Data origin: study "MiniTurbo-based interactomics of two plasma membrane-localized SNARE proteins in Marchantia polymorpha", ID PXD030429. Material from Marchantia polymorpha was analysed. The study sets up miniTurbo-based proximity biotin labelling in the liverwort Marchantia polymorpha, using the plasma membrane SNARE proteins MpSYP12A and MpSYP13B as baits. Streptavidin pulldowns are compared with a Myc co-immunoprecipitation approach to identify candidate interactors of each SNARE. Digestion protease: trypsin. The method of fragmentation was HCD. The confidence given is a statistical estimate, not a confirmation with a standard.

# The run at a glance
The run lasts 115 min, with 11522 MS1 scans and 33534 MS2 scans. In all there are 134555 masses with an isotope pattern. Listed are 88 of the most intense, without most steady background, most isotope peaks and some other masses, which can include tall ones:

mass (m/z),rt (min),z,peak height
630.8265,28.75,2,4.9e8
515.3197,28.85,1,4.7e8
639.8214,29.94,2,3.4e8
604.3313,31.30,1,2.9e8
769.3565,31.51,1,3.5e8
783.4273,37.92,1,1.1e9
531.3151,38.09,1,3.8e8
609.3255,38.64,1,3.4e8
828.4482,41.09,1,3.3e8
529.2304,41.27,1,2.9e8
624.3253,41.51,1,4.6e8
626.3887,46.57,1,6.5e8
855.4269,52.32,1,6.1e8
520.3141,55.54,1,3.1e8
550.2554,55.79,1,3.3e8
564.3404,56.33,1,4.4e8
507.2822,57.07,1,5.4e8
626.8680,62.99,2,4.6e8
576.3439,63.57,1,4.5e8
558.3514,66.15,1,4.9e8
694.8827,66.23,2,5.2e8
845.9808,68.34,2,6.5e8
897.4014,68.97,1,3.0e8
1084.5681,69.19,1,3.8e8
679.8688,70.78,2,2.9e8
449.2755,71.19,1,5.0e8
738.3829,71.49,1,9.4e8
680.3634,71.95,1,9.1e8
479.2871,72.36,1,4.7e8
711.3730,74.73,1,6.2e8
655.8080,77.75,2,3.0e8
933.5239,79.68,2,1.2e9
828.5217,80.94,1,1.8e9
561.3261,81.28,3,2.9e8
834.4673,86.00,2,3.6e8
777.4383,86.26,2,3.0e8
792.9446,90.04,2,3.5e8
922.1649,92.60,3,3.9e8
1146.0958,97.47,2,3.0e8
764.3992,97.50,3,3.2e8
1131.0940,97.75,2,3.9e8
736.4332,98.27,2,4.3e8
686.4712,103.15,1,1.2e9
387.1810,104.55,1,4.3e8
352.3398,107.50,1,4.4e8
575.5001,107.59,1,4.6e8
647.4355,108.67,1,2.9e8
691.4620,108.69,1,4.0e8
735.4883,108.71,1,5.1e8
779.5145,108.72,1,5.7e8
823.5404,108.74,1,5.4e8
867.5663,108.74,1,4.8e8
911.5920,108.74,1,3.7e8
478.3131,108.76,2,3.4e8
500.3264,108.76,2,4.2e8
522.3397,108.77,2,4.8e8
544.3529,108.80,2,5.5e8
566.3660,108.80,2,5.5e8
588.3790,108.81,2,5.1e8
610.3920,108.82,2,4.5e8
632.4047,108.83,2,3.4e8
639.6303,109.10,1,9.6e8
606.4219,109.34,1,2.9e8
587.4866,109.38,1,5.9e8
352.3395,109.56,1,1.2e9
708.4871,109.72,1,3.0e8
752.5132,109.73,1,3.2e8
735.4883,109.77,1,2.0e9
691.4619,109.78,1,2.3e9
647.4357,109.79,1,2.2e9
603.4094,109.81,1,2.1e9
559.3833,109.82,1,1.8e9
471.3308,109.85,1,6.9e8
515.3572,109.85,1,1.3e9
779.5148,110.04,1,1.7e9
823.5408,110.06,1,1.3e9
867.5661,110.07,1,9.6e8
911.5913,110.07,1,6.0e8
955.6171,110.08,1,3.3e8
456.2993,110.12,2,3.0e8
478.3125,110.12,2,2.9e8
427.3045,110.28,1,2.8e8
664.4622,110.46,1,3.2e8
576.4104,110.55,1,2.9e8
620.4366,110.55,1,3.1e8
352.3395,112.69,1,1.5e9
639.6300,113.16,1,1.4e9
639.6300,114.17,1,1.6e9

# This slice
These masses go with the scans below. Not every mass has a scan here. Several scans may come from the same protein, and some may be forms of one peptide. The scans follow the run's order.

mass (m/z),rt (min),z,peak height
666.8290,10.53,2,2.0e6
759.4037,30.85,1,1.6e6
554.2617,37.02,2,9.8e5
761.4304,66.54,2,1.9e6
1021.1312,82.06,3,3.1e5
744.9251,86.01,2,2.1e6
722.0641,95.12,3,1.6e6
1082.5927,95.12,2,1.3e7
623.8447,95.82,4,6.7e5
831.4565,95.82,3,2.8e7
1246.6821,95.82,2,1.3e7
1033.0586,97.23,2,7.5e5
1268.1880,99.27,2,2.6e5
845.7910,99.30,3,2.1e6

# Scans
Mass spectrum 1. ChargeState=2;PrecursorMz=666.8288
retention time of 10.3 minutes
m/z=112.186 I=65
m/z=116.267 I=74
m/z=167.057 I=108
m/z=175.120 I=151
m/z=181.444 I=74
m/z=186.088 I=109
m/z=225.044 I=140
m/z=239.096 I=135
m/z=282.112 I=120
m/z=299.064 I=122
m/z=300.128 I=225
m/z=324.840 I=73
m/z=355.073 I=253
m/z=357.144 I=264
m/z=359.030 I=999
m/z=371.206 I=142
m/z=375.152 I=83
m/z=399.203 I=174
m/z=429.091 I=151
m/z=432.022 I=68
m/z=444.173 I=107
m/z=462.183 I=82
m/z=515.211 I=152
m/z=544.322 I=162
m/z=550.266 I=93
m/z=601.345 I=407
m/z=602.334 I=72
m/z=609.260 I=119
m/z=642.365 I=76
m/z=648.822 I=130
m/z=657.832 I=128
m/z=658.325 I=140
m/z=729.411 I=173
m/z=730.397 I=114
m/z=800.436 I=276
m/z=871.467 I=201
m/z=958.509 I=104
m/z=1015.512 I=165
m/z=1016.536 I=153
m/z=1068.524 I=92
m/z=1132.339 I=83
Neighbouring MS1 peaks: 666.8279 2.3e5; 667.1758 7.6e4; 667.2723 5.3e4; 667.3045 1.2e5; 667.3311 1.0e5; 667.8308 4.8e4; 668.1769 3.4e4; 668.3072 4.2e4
Plausible peptides:
1) (ac)-SSTGSAAQGPGSKR [near certain]
Protein: CBS domain-containing protein (AXG93_2079s1210, A0A176VTJ3)
Fragment ions: y6 (601.345); y8 (800.436); b4-18 (357.144); y9 (871.467); y7 (729.411); y11 (1015.512); y5 (544.322); b6-18 (515.211); y1 (175.120); precursor-17(2+) (658.325); precursor-18(2+) (657.832); b5-18 (444.173); y10 (958.509); b4 (375.152); b5 (462.183)

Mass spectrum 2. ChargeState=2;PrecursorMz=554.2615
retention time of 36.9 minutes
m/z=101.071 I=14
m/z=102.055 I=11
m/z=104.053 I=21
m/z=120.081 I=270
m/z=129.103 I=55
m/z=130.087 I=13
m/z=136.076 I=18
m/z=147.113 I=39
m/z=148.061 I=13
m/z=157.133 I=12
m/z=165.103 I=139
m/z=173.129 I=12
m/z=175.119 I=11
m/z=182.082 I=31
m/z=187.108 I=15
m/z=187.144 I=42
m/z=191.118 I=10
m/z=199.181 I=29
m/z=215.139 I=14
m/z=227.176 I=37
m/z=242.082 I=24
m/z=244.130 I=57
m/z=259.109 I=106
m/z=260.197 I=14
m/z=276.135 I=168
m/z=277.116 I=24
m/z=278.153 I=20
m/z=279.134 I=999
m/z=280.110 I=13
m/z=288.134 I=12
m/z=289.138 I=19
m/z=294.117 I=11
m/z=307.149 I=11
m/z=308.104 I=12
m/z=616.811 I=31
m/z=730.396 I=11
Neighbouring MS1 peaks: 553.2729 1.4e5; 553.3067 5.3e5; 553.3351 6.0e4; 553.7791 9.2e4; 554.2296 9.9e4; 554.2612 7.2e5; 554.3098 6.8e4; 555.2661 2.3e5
Plausible peptides: no peptide assigned

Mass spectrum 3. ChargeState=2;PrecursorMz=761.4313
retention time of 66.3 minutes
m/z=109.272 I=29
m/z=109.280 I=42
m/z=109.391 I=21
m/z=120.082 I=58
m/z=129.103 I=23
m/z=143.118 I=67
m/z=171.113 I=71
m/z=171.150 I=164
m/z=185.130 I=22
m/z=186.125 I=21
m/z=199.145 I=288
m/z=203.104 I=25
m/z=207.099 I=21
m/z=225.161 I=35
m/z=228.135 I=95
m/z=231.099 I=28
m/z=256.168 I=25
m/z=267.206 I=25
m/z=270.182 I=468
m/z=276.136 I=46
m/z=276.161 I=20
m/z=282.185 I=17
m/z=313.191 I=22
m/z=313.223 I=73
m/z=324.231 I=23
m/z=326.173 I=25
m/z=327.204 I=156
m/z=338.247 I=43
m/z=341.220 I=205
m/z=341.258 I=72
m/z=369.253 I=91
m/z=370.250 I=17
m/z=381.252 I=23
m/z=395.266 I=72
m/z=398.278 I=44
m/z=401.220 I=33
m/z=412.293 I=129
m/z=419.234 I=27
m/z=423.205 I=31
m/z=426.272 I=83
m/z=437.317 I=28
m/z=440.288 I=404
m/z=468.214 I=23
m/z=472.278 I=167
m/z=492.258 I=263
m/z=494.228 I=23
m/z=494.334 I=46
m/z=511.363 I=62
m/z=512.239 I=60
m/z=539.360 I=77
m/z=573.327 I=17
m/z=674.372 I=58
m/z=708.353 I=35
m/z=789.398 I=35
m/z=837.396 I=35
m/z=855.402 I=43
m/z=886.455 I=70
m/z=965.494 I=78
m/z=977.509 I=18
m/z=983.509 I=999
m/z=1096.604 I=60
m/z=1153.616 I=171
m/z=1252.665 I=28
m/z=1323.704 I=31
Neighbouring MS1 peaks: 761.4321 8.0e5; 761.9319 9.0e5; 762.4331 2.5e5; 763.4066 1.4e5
Plausible peptides:
1) VVAVGLPPDTTPVEK [near certain]
Protein: CBS domain-containing protein (AXG93_2079s1210, A0A176VTJ3)
Fragment ions: y9 (983.509); b3 (270.182); b2 (199.145); y9(2+) (492.258); int AVGL (341.220); y11 (1153.616); y4 (472.278); a2 (171.150); int VAVG (327.204); int AVG (228.135); b4 (369.253); b5 (426.272); y9-18 (965.494); b6 (539.360); a4 (341.258); int VA (171.113); y8 (886.455); int VA-28 (143.118); a6 (511.363); int PPDTT (512.239); y10 (1096.604); y6 (674.372); a5 (398.278); y7 (789.398); int TT (203.104); int PVE (326.173); y1-18 (129.103); y5 (573.327)

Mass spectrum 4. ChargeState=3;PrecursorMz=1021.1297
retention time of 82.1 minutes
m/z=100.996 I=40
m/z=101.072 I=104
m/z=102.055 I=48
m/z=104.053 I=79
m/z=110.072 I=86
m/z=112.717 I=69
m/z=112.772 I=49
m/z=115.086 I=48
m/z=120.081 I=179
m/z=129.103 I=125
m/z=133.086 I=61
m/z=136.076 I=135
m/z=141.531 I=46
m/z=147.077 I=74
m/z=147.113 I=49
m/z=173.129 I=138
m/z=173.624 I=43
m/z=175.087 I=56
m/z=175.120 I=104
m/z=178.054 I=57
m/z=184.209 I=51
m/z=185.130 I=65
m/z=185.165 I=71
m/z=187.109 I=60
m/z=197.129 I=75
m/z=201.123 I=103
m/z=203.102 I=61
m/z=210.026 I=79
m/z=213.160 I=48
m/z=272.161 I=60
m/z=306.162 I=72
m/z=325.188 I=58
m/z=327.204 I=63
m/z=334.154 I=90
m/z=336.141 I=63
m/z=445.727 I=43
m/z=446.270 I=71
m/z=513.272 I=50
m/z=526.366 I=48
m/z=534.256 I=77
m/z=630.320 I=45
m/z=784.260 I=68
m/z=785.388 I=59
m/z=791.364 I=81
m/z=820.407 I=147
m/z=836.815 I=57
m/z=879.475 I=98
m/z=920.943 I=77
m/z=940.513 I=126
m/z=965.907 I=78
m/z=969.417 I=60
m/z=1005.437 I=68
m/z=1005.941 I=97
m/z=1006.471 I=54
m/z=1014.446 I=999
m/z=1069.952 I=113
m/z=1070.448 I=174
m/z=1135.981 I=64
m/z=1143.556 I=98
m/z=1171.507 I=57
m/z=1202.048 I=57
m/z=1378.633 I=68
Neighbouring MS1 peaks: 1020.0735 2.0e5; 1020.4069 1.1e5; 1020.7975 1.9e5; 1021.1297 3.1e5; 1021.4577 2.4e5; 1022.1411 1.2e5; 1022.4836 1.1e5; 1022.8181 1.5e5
Plausible peptides:
1) FWDSALALEPPEDDDDTHSVTASDISAR via the M+1 peak [very likely]
Protein: CBS domain-containing protein (AXG93_2079s1210, A0A176VTJ3)
Fragment ions: y19(2+) (1014.446); imm F (120.081); y20-17(2+) (1070.448); y8 (820.407); int VT-28 (173.129); y20-18(2+) (1069.952); y1 (175.120); int VT (201.123); y11 (1143.556); y19-17(2+) (1005.941); b2 (334.154); imm H (110.072); b7 (791.364); y18(2+) (965.907); a2 (306.162); y4 (446.270); y19-18(2+) (1005.437); int SAL (272.161); b21(2+) (1171.507); imm E (102.055); y6-18 (630.320)

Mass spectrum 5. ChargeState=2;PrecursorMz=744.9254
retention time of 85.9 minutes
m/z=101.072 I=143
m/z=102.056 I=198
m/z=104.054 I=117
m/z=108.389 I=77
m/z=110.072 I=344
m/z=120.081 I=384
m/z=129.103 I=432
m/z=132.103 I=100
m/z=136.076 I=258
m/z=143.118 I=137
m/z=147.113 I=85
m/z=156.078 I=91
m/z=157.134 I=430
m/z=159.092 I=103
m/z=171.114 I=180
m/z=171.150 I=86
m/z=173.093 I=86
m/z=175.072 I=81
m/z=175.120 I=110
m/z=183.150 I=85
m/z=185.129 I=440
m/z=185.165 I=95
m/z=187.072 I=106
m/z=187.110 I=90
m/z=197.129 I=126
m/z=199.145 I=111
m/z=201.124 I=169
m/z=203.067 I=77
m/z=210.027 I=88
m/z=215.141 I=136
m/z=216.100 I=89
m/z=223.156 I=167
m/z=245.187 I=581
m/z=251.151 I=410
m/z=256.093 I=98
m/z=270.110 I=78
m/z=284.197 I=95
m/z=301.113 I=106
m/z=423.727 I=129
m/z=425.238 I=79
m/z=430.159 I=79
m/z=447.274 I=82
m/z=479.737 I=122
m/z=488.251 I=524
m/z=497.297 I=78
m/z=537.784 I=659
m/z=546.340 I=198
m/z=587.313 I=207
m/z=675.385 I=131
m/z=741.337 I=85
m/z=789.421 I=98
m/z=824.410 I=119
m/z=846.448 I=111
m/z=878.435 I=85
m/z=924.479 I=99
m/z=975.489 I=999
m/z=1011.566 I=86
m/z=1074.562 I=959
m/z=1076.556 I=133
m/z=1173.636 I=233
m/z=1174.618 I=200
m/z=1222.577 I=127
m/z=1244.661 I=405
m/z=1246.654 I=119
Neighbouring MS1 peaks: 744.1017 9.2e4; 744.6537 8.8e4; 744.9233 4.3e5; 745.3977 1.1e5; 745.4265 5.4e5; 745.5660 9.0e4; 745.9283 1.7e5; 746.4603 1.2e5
Plausible peptides:
1) HLPVVENGEVVALL [near certain]
Protein: CBS domain-containing protein (AXG93_2079s1210, A0A176VTJ3)
Fragment ions: b9 (975.489); b10 (1074.562); b10(2+) (537.784); y2 (245.187); b9(2+) (488.251); int AL (185.129); int AL-28 (157.134); b2 (251.151); b12 (1244.661); imm H (110.072); b11 (1173.636); b11(2+) (587.313); b5 (546.340); imm E (102.056); int VA (171.114); a2 (223.156); int VA-28 (143.118); b6 (675.385); b8(2+) (423.727); int PV (197.129); b9-17(2+) (479.737); b8 (846.448); int VV (199.145); int ENG (301.113); int GE (187.072); y1 (132.103); b7 (789.421); int VAL (284.197); int VV-28 (171.150); b4 (447.274); int ENGE (430.159); int PVVE (425.238)

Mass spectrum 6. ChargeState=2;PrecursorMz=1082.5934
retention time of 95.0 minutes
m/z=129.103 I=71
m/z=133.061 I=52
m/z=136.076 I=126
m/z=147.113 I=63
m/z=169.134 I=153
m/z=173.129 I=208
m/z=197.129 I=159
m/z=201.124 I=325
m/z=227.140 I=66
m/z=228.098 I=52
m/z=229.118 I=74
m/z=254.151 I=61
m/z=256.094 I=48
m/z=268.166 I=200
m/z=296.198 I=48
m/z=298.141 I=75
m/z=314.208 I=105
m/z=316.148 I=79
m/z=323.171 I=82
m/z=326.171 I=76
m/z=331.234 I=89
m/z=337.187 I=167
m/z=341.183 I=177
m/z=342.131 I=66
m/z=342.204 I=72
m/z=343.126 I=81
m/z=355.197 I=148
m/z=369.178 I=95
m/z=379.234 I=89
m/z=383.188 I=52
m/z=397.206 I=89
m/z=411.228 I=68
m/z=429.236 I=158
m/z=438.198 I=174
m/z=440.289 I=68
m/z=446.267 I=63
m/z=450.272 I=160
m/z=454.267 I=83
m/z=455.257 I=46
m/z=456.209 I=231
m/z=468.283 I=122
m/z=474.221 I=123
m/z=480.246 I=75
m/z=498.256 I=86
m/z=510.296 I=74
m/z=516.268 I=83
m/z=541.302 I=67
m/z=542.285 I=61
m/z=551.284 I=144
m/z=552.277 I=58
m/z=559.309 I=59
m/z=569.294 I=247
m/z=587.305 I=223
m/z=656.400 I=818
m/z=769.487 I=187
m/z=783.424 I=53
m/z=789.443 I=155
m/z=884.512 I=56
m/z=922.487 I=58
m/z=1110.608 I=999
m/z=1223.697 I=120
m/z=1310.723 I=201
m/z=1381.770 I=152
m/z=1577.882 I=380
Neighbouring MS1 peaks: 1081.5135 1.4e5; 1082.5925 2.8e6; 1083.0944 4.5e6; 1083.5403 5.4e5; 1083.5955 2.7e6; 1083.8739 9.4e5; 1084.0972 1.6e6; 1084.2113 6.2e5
Plausible peptides:
1) SLLDSAPVASLPEDIPLDALK [near certain]
Protein: Serine decarboxylase (AXG93_1420s1010, A0A176VWP5)
Fragment ions: y10 (1110.608); y6 (656.400); y15 (1577.882); b2 (201.124); b6-18 (569.294); b6 (587.305); a2 (173.129); y12 (1310.723); int APV (268.166); y7 (769.487); int PV (197.129); b4 (429.236); y15(2+) (789.443); int PV-28 (169.134); y13 (1381.770); int SAPV (355.197); int PVASL (468.283); y11 (1223.697); b3 (314.208); y3 (331.234); b5-18 (498.256); b5 (516.268); int DIP (326.171); int LD (229.118); int PLDAL (510.296); int LLD (342.204); y1-18 (129.103); b4-18 (411.228); int PED (342.131); y1 (147.113); y4 (446.267); a6 (559.309); y8 (884.512); b8 (783.424); b3-18 (296.198)

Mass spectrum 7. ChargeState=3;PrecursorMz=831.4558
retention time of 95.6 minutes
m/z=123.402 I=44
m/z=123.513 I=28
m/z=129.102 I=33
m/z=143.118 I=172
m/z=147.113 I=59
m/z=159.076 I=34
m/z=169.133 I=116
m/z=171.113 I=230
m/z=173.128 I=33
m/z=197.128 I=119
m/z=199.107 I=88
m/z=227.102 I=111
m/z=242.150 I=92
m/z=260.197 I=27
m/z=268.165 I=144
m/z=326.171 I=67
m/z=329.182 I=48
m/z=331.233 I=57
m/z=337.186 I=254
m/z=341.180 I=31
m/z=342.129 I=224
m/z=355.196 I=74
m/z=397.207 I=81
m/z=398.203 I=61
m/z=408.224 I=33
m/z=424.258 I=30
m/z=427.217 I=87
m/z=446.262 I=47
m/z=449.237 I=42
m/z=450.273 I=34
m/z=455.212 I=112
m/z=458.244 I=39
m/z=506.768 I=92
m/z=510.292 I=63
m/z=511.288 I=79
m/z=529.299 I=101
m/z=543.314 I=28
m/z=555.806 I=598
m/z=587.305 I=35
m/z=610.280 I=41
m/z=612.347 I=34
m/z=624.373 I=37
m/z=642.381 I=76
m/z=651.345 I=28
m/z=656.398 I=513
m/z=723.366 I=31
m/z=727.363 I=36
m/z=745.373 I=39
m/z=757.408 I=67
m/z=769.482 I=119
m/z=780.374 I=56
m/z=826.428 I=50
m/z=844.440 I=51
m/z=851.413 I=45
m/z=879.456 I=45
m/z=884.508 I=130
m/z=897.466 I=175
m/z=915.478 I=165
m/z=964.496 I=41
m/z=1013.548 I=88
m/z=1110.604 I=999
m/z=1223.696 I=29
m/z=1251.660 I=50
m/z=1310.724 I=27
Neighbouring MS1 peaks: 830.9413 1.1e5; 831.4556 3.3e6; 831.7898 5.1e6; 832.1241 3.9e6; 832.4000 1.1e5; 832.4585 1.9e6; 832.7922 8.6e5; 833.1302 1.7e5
Against scan 6, this peptide measures about 328.17 Da heavier. The peaks in common include scan 6's y3, y4, y6, y7, y8, y10, y11 and y12. Moved by the same mass: that scan's b2 to 529.299 (b6 here), b3 to 642.381 (b7 here), b4 to 757.408 (b8 here), b5 to 844.440 (b9 here), b6 to 915.478 (b10 here).
Plausible peptides:
1) AVASSLLDSAPVASLPEDIPLDALK [near certain]
Protein: Serine decarboxylase (AXG93_1420s1010, A0A176VWP5)
Fragment ions: y10 (1110.604); y10(2+) (555.806); y6 (656.398); b2 (171.113); int PED (342.129); b10-18 (897.466); a2 (143.118); b10 (915.478); int APV (268.165); y8 (884.508); y7 (769.482); int PV (197.128); int PV-28 (169.133); int LPED (455.212); int PE (227.102); b6 (529.299); b3 (242.150); y9 (1013.548); int PE-28 (199.107); int SLPE (427.217); int PLDA (397.207); b6-18 (511.288); b7 (642.381); int SAPV (355.196); b8 (757.408); int DIP (326.171); int PLDAL (510.292); b5-18 (398.203); y1 (147.113); y3 (331.233); b9 (844.440); b14-18 (1251.660); b9-18 (826.428); b4 (329.182); y4 (446.262); b7-18 (624.373); y11(2+) (612.347); int AS (159.076); y1-18 (129.102); y11 (1223.696); y2 (260.197); y12 (1310.724)

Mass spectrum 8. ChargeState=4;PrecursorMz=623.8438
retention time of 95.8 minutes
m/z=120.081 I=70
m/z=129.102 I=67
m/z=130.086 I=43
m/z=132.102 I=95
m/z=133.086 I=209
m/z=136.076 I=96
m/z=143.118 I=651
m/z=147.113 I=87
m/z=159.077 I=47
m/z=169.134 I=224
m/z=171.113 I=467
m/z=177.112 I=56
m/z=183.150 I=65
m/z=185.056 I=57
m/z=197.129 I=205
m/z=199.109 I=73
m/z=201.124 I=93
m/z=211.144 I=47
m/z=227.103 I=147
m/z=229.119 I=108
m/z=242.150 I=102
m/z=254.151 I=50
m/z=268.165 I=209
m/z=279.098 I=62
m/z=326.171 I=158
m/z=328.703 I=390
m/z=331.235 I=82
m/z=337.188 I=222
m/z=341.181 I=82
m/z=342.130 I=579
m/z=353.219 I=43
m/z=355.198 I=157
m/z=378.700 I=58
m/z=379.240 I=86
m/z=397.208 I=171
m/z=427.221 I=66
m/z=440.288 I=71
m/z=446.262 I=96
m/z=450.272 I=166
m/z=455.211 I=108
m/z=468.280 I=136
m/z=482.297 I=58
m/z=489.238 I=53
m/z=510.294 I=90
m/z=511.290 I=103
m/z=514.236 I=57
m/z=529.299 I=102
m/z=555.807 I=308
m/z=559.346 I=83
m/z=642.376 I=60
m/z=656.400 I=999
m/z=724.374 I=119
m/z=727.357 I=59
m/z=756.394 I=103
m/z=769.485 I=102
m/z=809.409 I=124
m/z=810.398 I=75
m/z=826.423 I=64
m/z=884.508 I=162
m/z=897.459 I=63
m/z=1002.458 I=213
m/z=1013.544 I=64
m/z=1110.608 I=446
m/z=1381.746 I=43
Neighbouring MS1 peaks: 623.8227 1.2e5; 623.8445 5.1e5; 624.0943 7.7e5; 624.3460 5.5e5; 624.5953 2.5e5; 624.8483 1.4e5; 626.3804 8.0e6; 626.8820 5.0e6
The same neutral mass as scan 7, in a different charge state and at about the same time. Shared peaks include that scan's y3, y4, y6, y7, y8, y9, y10 and y10(2+).
Plausible peptides:
1) AVASSLLDSAPVASLPEDIPLDALK [near certain]
Protein: Serine decarboxylase (AXG93_1420s1010, A0A176VWP5)
Fragment ions: y6 (656.400); a2 (143.118); int PED (342.130); b2 (171.113); y10 (1110.608); y6(2+) (328.703); y10(2+) (555.807); int PV-28 (169.134); int APV (268.165); int PV (197.129); int PLDA (397.208); y8 (884.508); int DIP (326.171); int SAPV (355.198); int PE (227.103); int PVASL (468.280); int LPED (455.211); int LD (229.119); b6-18 (511.290); b3 (242.150); y7 (769.485); b6 (529.299); y4 (446.262); int SL (201.124); int PLDAL (510.294); y1 (147.113); y5 (559.346); y3 (331.235); int PE-28 (199.109); y1-18 (129.102); int SLPE (427.221); int LP-28 (183.150); b9-18 (826.423); y9 (1013.544); b10-18 (897.459); b7 (642.376); int LP (211.144); int AS (159.077); y1-17 (130.086); y13 (1381.746)

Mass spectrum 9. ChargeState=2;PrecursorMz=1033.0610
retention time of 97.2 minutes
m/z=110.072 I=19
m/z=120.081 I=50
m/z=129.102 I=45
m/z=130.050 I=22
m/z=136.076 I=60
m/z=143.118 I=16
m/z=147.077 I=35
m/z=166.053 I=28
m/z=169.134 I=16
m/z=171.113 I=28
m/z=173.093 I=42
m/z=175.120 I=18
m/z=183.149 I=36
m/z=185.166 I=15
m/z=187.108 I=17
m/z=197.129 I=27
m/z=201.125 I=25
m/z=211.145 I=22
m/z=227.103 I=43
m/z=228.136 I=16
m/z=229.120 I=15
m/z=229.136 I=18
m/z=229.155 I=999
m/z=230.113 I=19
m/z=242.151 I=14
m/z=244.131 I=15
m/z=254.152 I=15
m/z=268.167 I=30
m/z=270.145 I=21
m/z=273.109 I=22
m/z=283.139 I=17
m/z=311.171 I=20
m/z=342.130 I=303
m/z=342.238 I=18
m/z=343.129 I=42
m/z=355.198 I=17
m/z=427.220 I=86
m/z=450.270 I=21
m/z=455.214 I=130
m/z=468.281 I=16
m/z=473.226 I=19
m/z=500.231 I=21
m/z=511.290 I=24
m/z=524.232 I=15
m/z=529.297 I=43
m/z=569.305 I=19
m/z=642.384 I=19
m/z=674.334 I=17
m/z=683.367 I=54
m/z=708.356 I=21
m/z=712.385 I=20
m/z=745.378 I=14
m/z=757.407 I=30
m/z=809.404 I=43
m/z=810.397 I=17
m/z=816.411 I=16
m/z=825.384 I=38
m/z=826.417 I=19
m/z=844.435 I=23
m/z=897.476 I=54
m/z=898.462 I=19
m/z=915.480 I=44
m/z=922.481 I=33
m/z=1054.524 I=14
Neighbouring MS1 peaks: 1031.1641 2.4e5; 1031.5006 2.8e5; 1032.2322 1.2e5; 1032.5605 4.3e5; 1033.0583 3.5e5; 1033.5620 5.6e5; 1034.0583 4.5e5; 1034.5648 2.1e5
Relative to scan 7, this peptide measures about 427.24 Da lighter. Shared peaks include that scan's b2, b3, b6, b7, b8, b9 and b10. Moved by the same mass: scan 7's y6 to 229.155 (y2 here), y7 to 342.238 (y3 here), y10 to 683.367 (y6 here).
Plausible peptides:
1) AVASSLLDSAPVASLPEDIPL [near certain]
Protein: Serine decarboxylase (AXG93_1420s1010, A0A176VWP5)
Fragment ions: y2 (229.155); int PED (342.130); int LPED (455.214); int SLPE (427.220); b10-18 (897.476); y6 (683.367); b10 (915.480); b6 (529.297); int PE (227.103); b8 (757.407); int APV (268.167); b2 (171.113); int PV (197.129); int SL (201.125); b6-18 (511.290); b9 (844.435); y2-18 (211.145); b4-18 (311.171); b7 (642.384); b9-18 (826.417); y3 (342.238); int SAPV (355.198); int PVASL (468.281); int PV-28 (169.134); a2 (143.118); int LD (229.120); b3 (242.151)

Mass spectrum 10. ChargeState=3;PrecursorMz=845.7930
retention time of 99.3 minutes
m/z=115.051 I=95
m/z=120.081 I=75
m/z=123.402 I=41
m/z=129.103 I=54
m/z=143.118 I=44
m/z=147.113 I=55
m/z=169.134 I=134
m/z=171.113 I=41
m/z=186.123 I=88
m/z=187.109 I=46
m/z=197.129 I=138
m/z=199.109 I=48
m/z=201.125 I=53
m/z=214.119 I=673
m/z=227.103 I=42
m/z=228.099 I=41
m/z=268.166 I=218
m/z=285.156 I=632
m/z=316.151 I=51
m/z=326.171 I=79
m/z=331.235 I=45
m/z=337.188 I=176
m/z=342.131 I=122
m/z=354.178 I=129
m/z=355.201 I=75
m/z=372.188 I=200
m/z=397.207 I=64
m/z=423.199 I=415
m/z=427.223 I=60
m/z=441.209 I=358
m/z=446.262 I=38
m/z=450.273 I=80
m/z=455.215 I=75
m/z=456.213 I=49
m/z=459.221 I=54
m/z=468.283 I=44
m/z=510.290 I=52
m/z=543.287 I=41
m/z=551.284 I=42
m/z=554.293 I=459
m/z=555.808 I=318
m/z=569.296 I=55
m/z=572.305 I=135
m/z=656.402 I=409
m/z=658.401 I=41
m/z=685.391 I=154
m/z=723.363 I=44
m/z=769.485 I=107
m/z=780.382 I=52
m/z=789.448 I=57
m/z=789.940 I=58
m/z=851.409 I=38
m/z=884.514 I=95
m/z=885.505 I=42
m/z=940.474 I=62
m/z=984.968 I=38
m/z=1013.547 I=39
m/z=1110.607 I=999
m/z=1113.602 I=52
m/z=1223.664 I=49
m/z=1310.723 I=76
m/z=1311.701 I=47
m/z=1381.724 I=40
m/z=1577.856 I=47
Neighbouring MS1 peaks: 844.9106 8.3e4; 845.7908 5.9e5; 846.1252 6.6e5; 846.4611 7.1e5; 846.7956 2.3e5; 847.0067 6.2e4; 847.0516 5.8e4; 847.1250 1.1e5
Against scan 8, this peptide measures about 43.01 Da heavier. Shared peaks include scan 8's y3, y4, y6, y7, y8, y9, y10 and y10(2+). Moved by the same mass: that scan's b2 to 214.119, b3 to 285.156, b6 to 572.305, b7 to 685.391.
Plausible peptides:
1) (carb)-AVASSLLDSAPVASLPEDIPLDALK [very likely]
Protein: Serine decarboxylase (AXG93_1420s1010, A0A176VWP5)
Fragment ions: y10 (1110.607); b2 (214.119); b3 (285.156); b6-18 (554.293); y6 (656.402); b5-18 (441.209); y10(2+) (555.808); int APV (268.166); b4 (372.188); b7 (685.391); int PV (197.129); b6 (572.305); int PV-28 (169.134); b4-18 (354.178); int PED (342.131); y7 (769.485); y8 (884.514); b1 (115.051); a2 (186.123); int DIP (326.171); y12 (1310.723); int SAPV (355.201); int LPED (455.215); int PLDA (397.207); b10-18 (940.474); int SLPE (427.223); y15(2+) (789.448); y1 (147.113); y1-18 (129.103); b5 (459.221); int SL (201.125); int PLDAL (510.290); int LDS (316.151); int PE-28 (199.109); y3 (331.235); int VA-28 (143.118); int PVASL (468.283); int PE (227.103); int VA (171.113); y9 (1013.547); y4 (446.262)

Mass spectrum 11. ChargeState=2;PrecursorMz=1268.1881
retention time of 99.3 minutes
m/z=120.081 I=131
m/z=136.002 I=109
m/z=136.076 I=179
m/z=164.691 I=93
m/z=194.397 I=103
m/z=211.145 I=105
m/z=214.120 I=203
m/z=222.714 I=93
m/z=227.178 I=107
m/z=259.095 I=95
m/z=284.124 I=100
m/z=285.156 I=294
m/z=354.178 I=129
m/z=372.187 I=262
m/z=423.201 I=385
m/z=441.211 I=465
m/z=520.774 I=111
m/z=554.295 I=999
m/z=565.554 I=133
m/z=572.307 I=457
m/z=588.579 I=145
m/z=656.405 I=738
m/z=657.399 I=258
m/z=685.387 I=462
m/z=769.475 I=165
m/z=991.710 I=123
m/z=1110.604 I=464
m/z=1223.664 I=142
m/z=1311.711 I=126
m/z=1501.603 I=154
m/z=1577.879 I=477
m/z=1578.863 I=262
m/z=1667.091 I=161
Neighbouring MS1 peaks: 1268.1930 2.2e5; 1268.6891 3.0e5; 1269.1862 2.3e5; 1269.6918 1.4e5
Plausible peptides:
1) (carb)-AVASSLLDSAPVASLPEDIPLDALK [toss-up]
Protein: Serine decarboxylase (AXG93_1420s1010, A0A176VWP5), if the peptide is right
Fragment ions: b6-18 (554.295); y6 (656.405); y15 (1577.879); b5-18 (441.211); y10 (1110.604); b7 (685.387); b6 (572.307); b3 (285.156); b4 (372.187); b2 (214.120); y7 (769.475); y11 (1223.664); b4-18 (354.178); int LP (211.145)

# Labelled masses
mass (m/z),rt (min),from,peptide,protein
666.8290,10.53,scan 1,(ac)-SSTGSAAQGPGSKR,CBS domain-containing protein (A0A176VTJ3)
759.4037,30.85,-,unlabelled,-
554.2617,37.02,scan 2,unlabelled,-
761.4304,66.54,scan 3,VVAVGLPPDTTPVEK,CBS domain-containing protein (A0A176VTJ3)
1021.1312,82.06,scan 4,FWDSALALEPPEDDDDTHSVTASDISAR via the M+1 peak,CBS domain-containing protein (A0A176VTJ3)
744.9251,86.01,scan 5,HLPVVENGEVVALL,CBS domain-containing protein (A0A176VTJ3)
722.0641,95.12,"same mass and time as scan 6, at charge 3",SLLDSAPVASLPEDIPLDALK,Serine decarboxylase (A0A176VWP5)
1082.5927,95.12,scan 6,SLLDSAPVASLPEDIPLDALK,Serine decarboxylase (A0A176VWP5)
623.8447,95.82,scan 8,AVASSLLDSAPVASLPEDIPLDALK,Serine decarboxylase (A0A176VWP5)
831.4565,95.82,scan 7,AVASSLLDSAPVASLPEDIPLDALK,Serine decarboxylase (A0A176VWP5)
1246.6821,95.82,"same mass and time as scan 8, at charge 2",AVASSLLDSAPVASLPEDIPLDALK,Serine decarboxylase (A0A176VWP5)
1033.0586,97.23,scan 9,AVASSLLDSAPVASLPEDIPL,Serine decarboxylase (A0A176VWP5)
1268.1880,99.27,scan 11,(carb)-AVASSLLDSAPVASLPEDIPLDALK (only a guess),"Serine decarboxylase (A0A176VWP5), if the peptide is right"
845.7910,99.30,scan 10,(carb)-AVASSLLDSAPVASLPEDIPLDALK,Serine decarboxylase (A0A176VWP5)

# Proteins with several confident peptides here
- Scans 1, 3, 4 and 5: 4 peptides of CBS domain-containing protein (AXG93_2079s1210, A0A176VTJ3). These scans cover residues 2-15, 155-168, 281-295 and 370-397 of its 575 residues.
- Scans 6, 7, 8, 9 and 10: 3 peptides of Serine decarboxylase (AXG93_1420s1010, A0A176VWP5). These scans cover residues 24-48 of its 523 residues. Scan 11 may belong here too.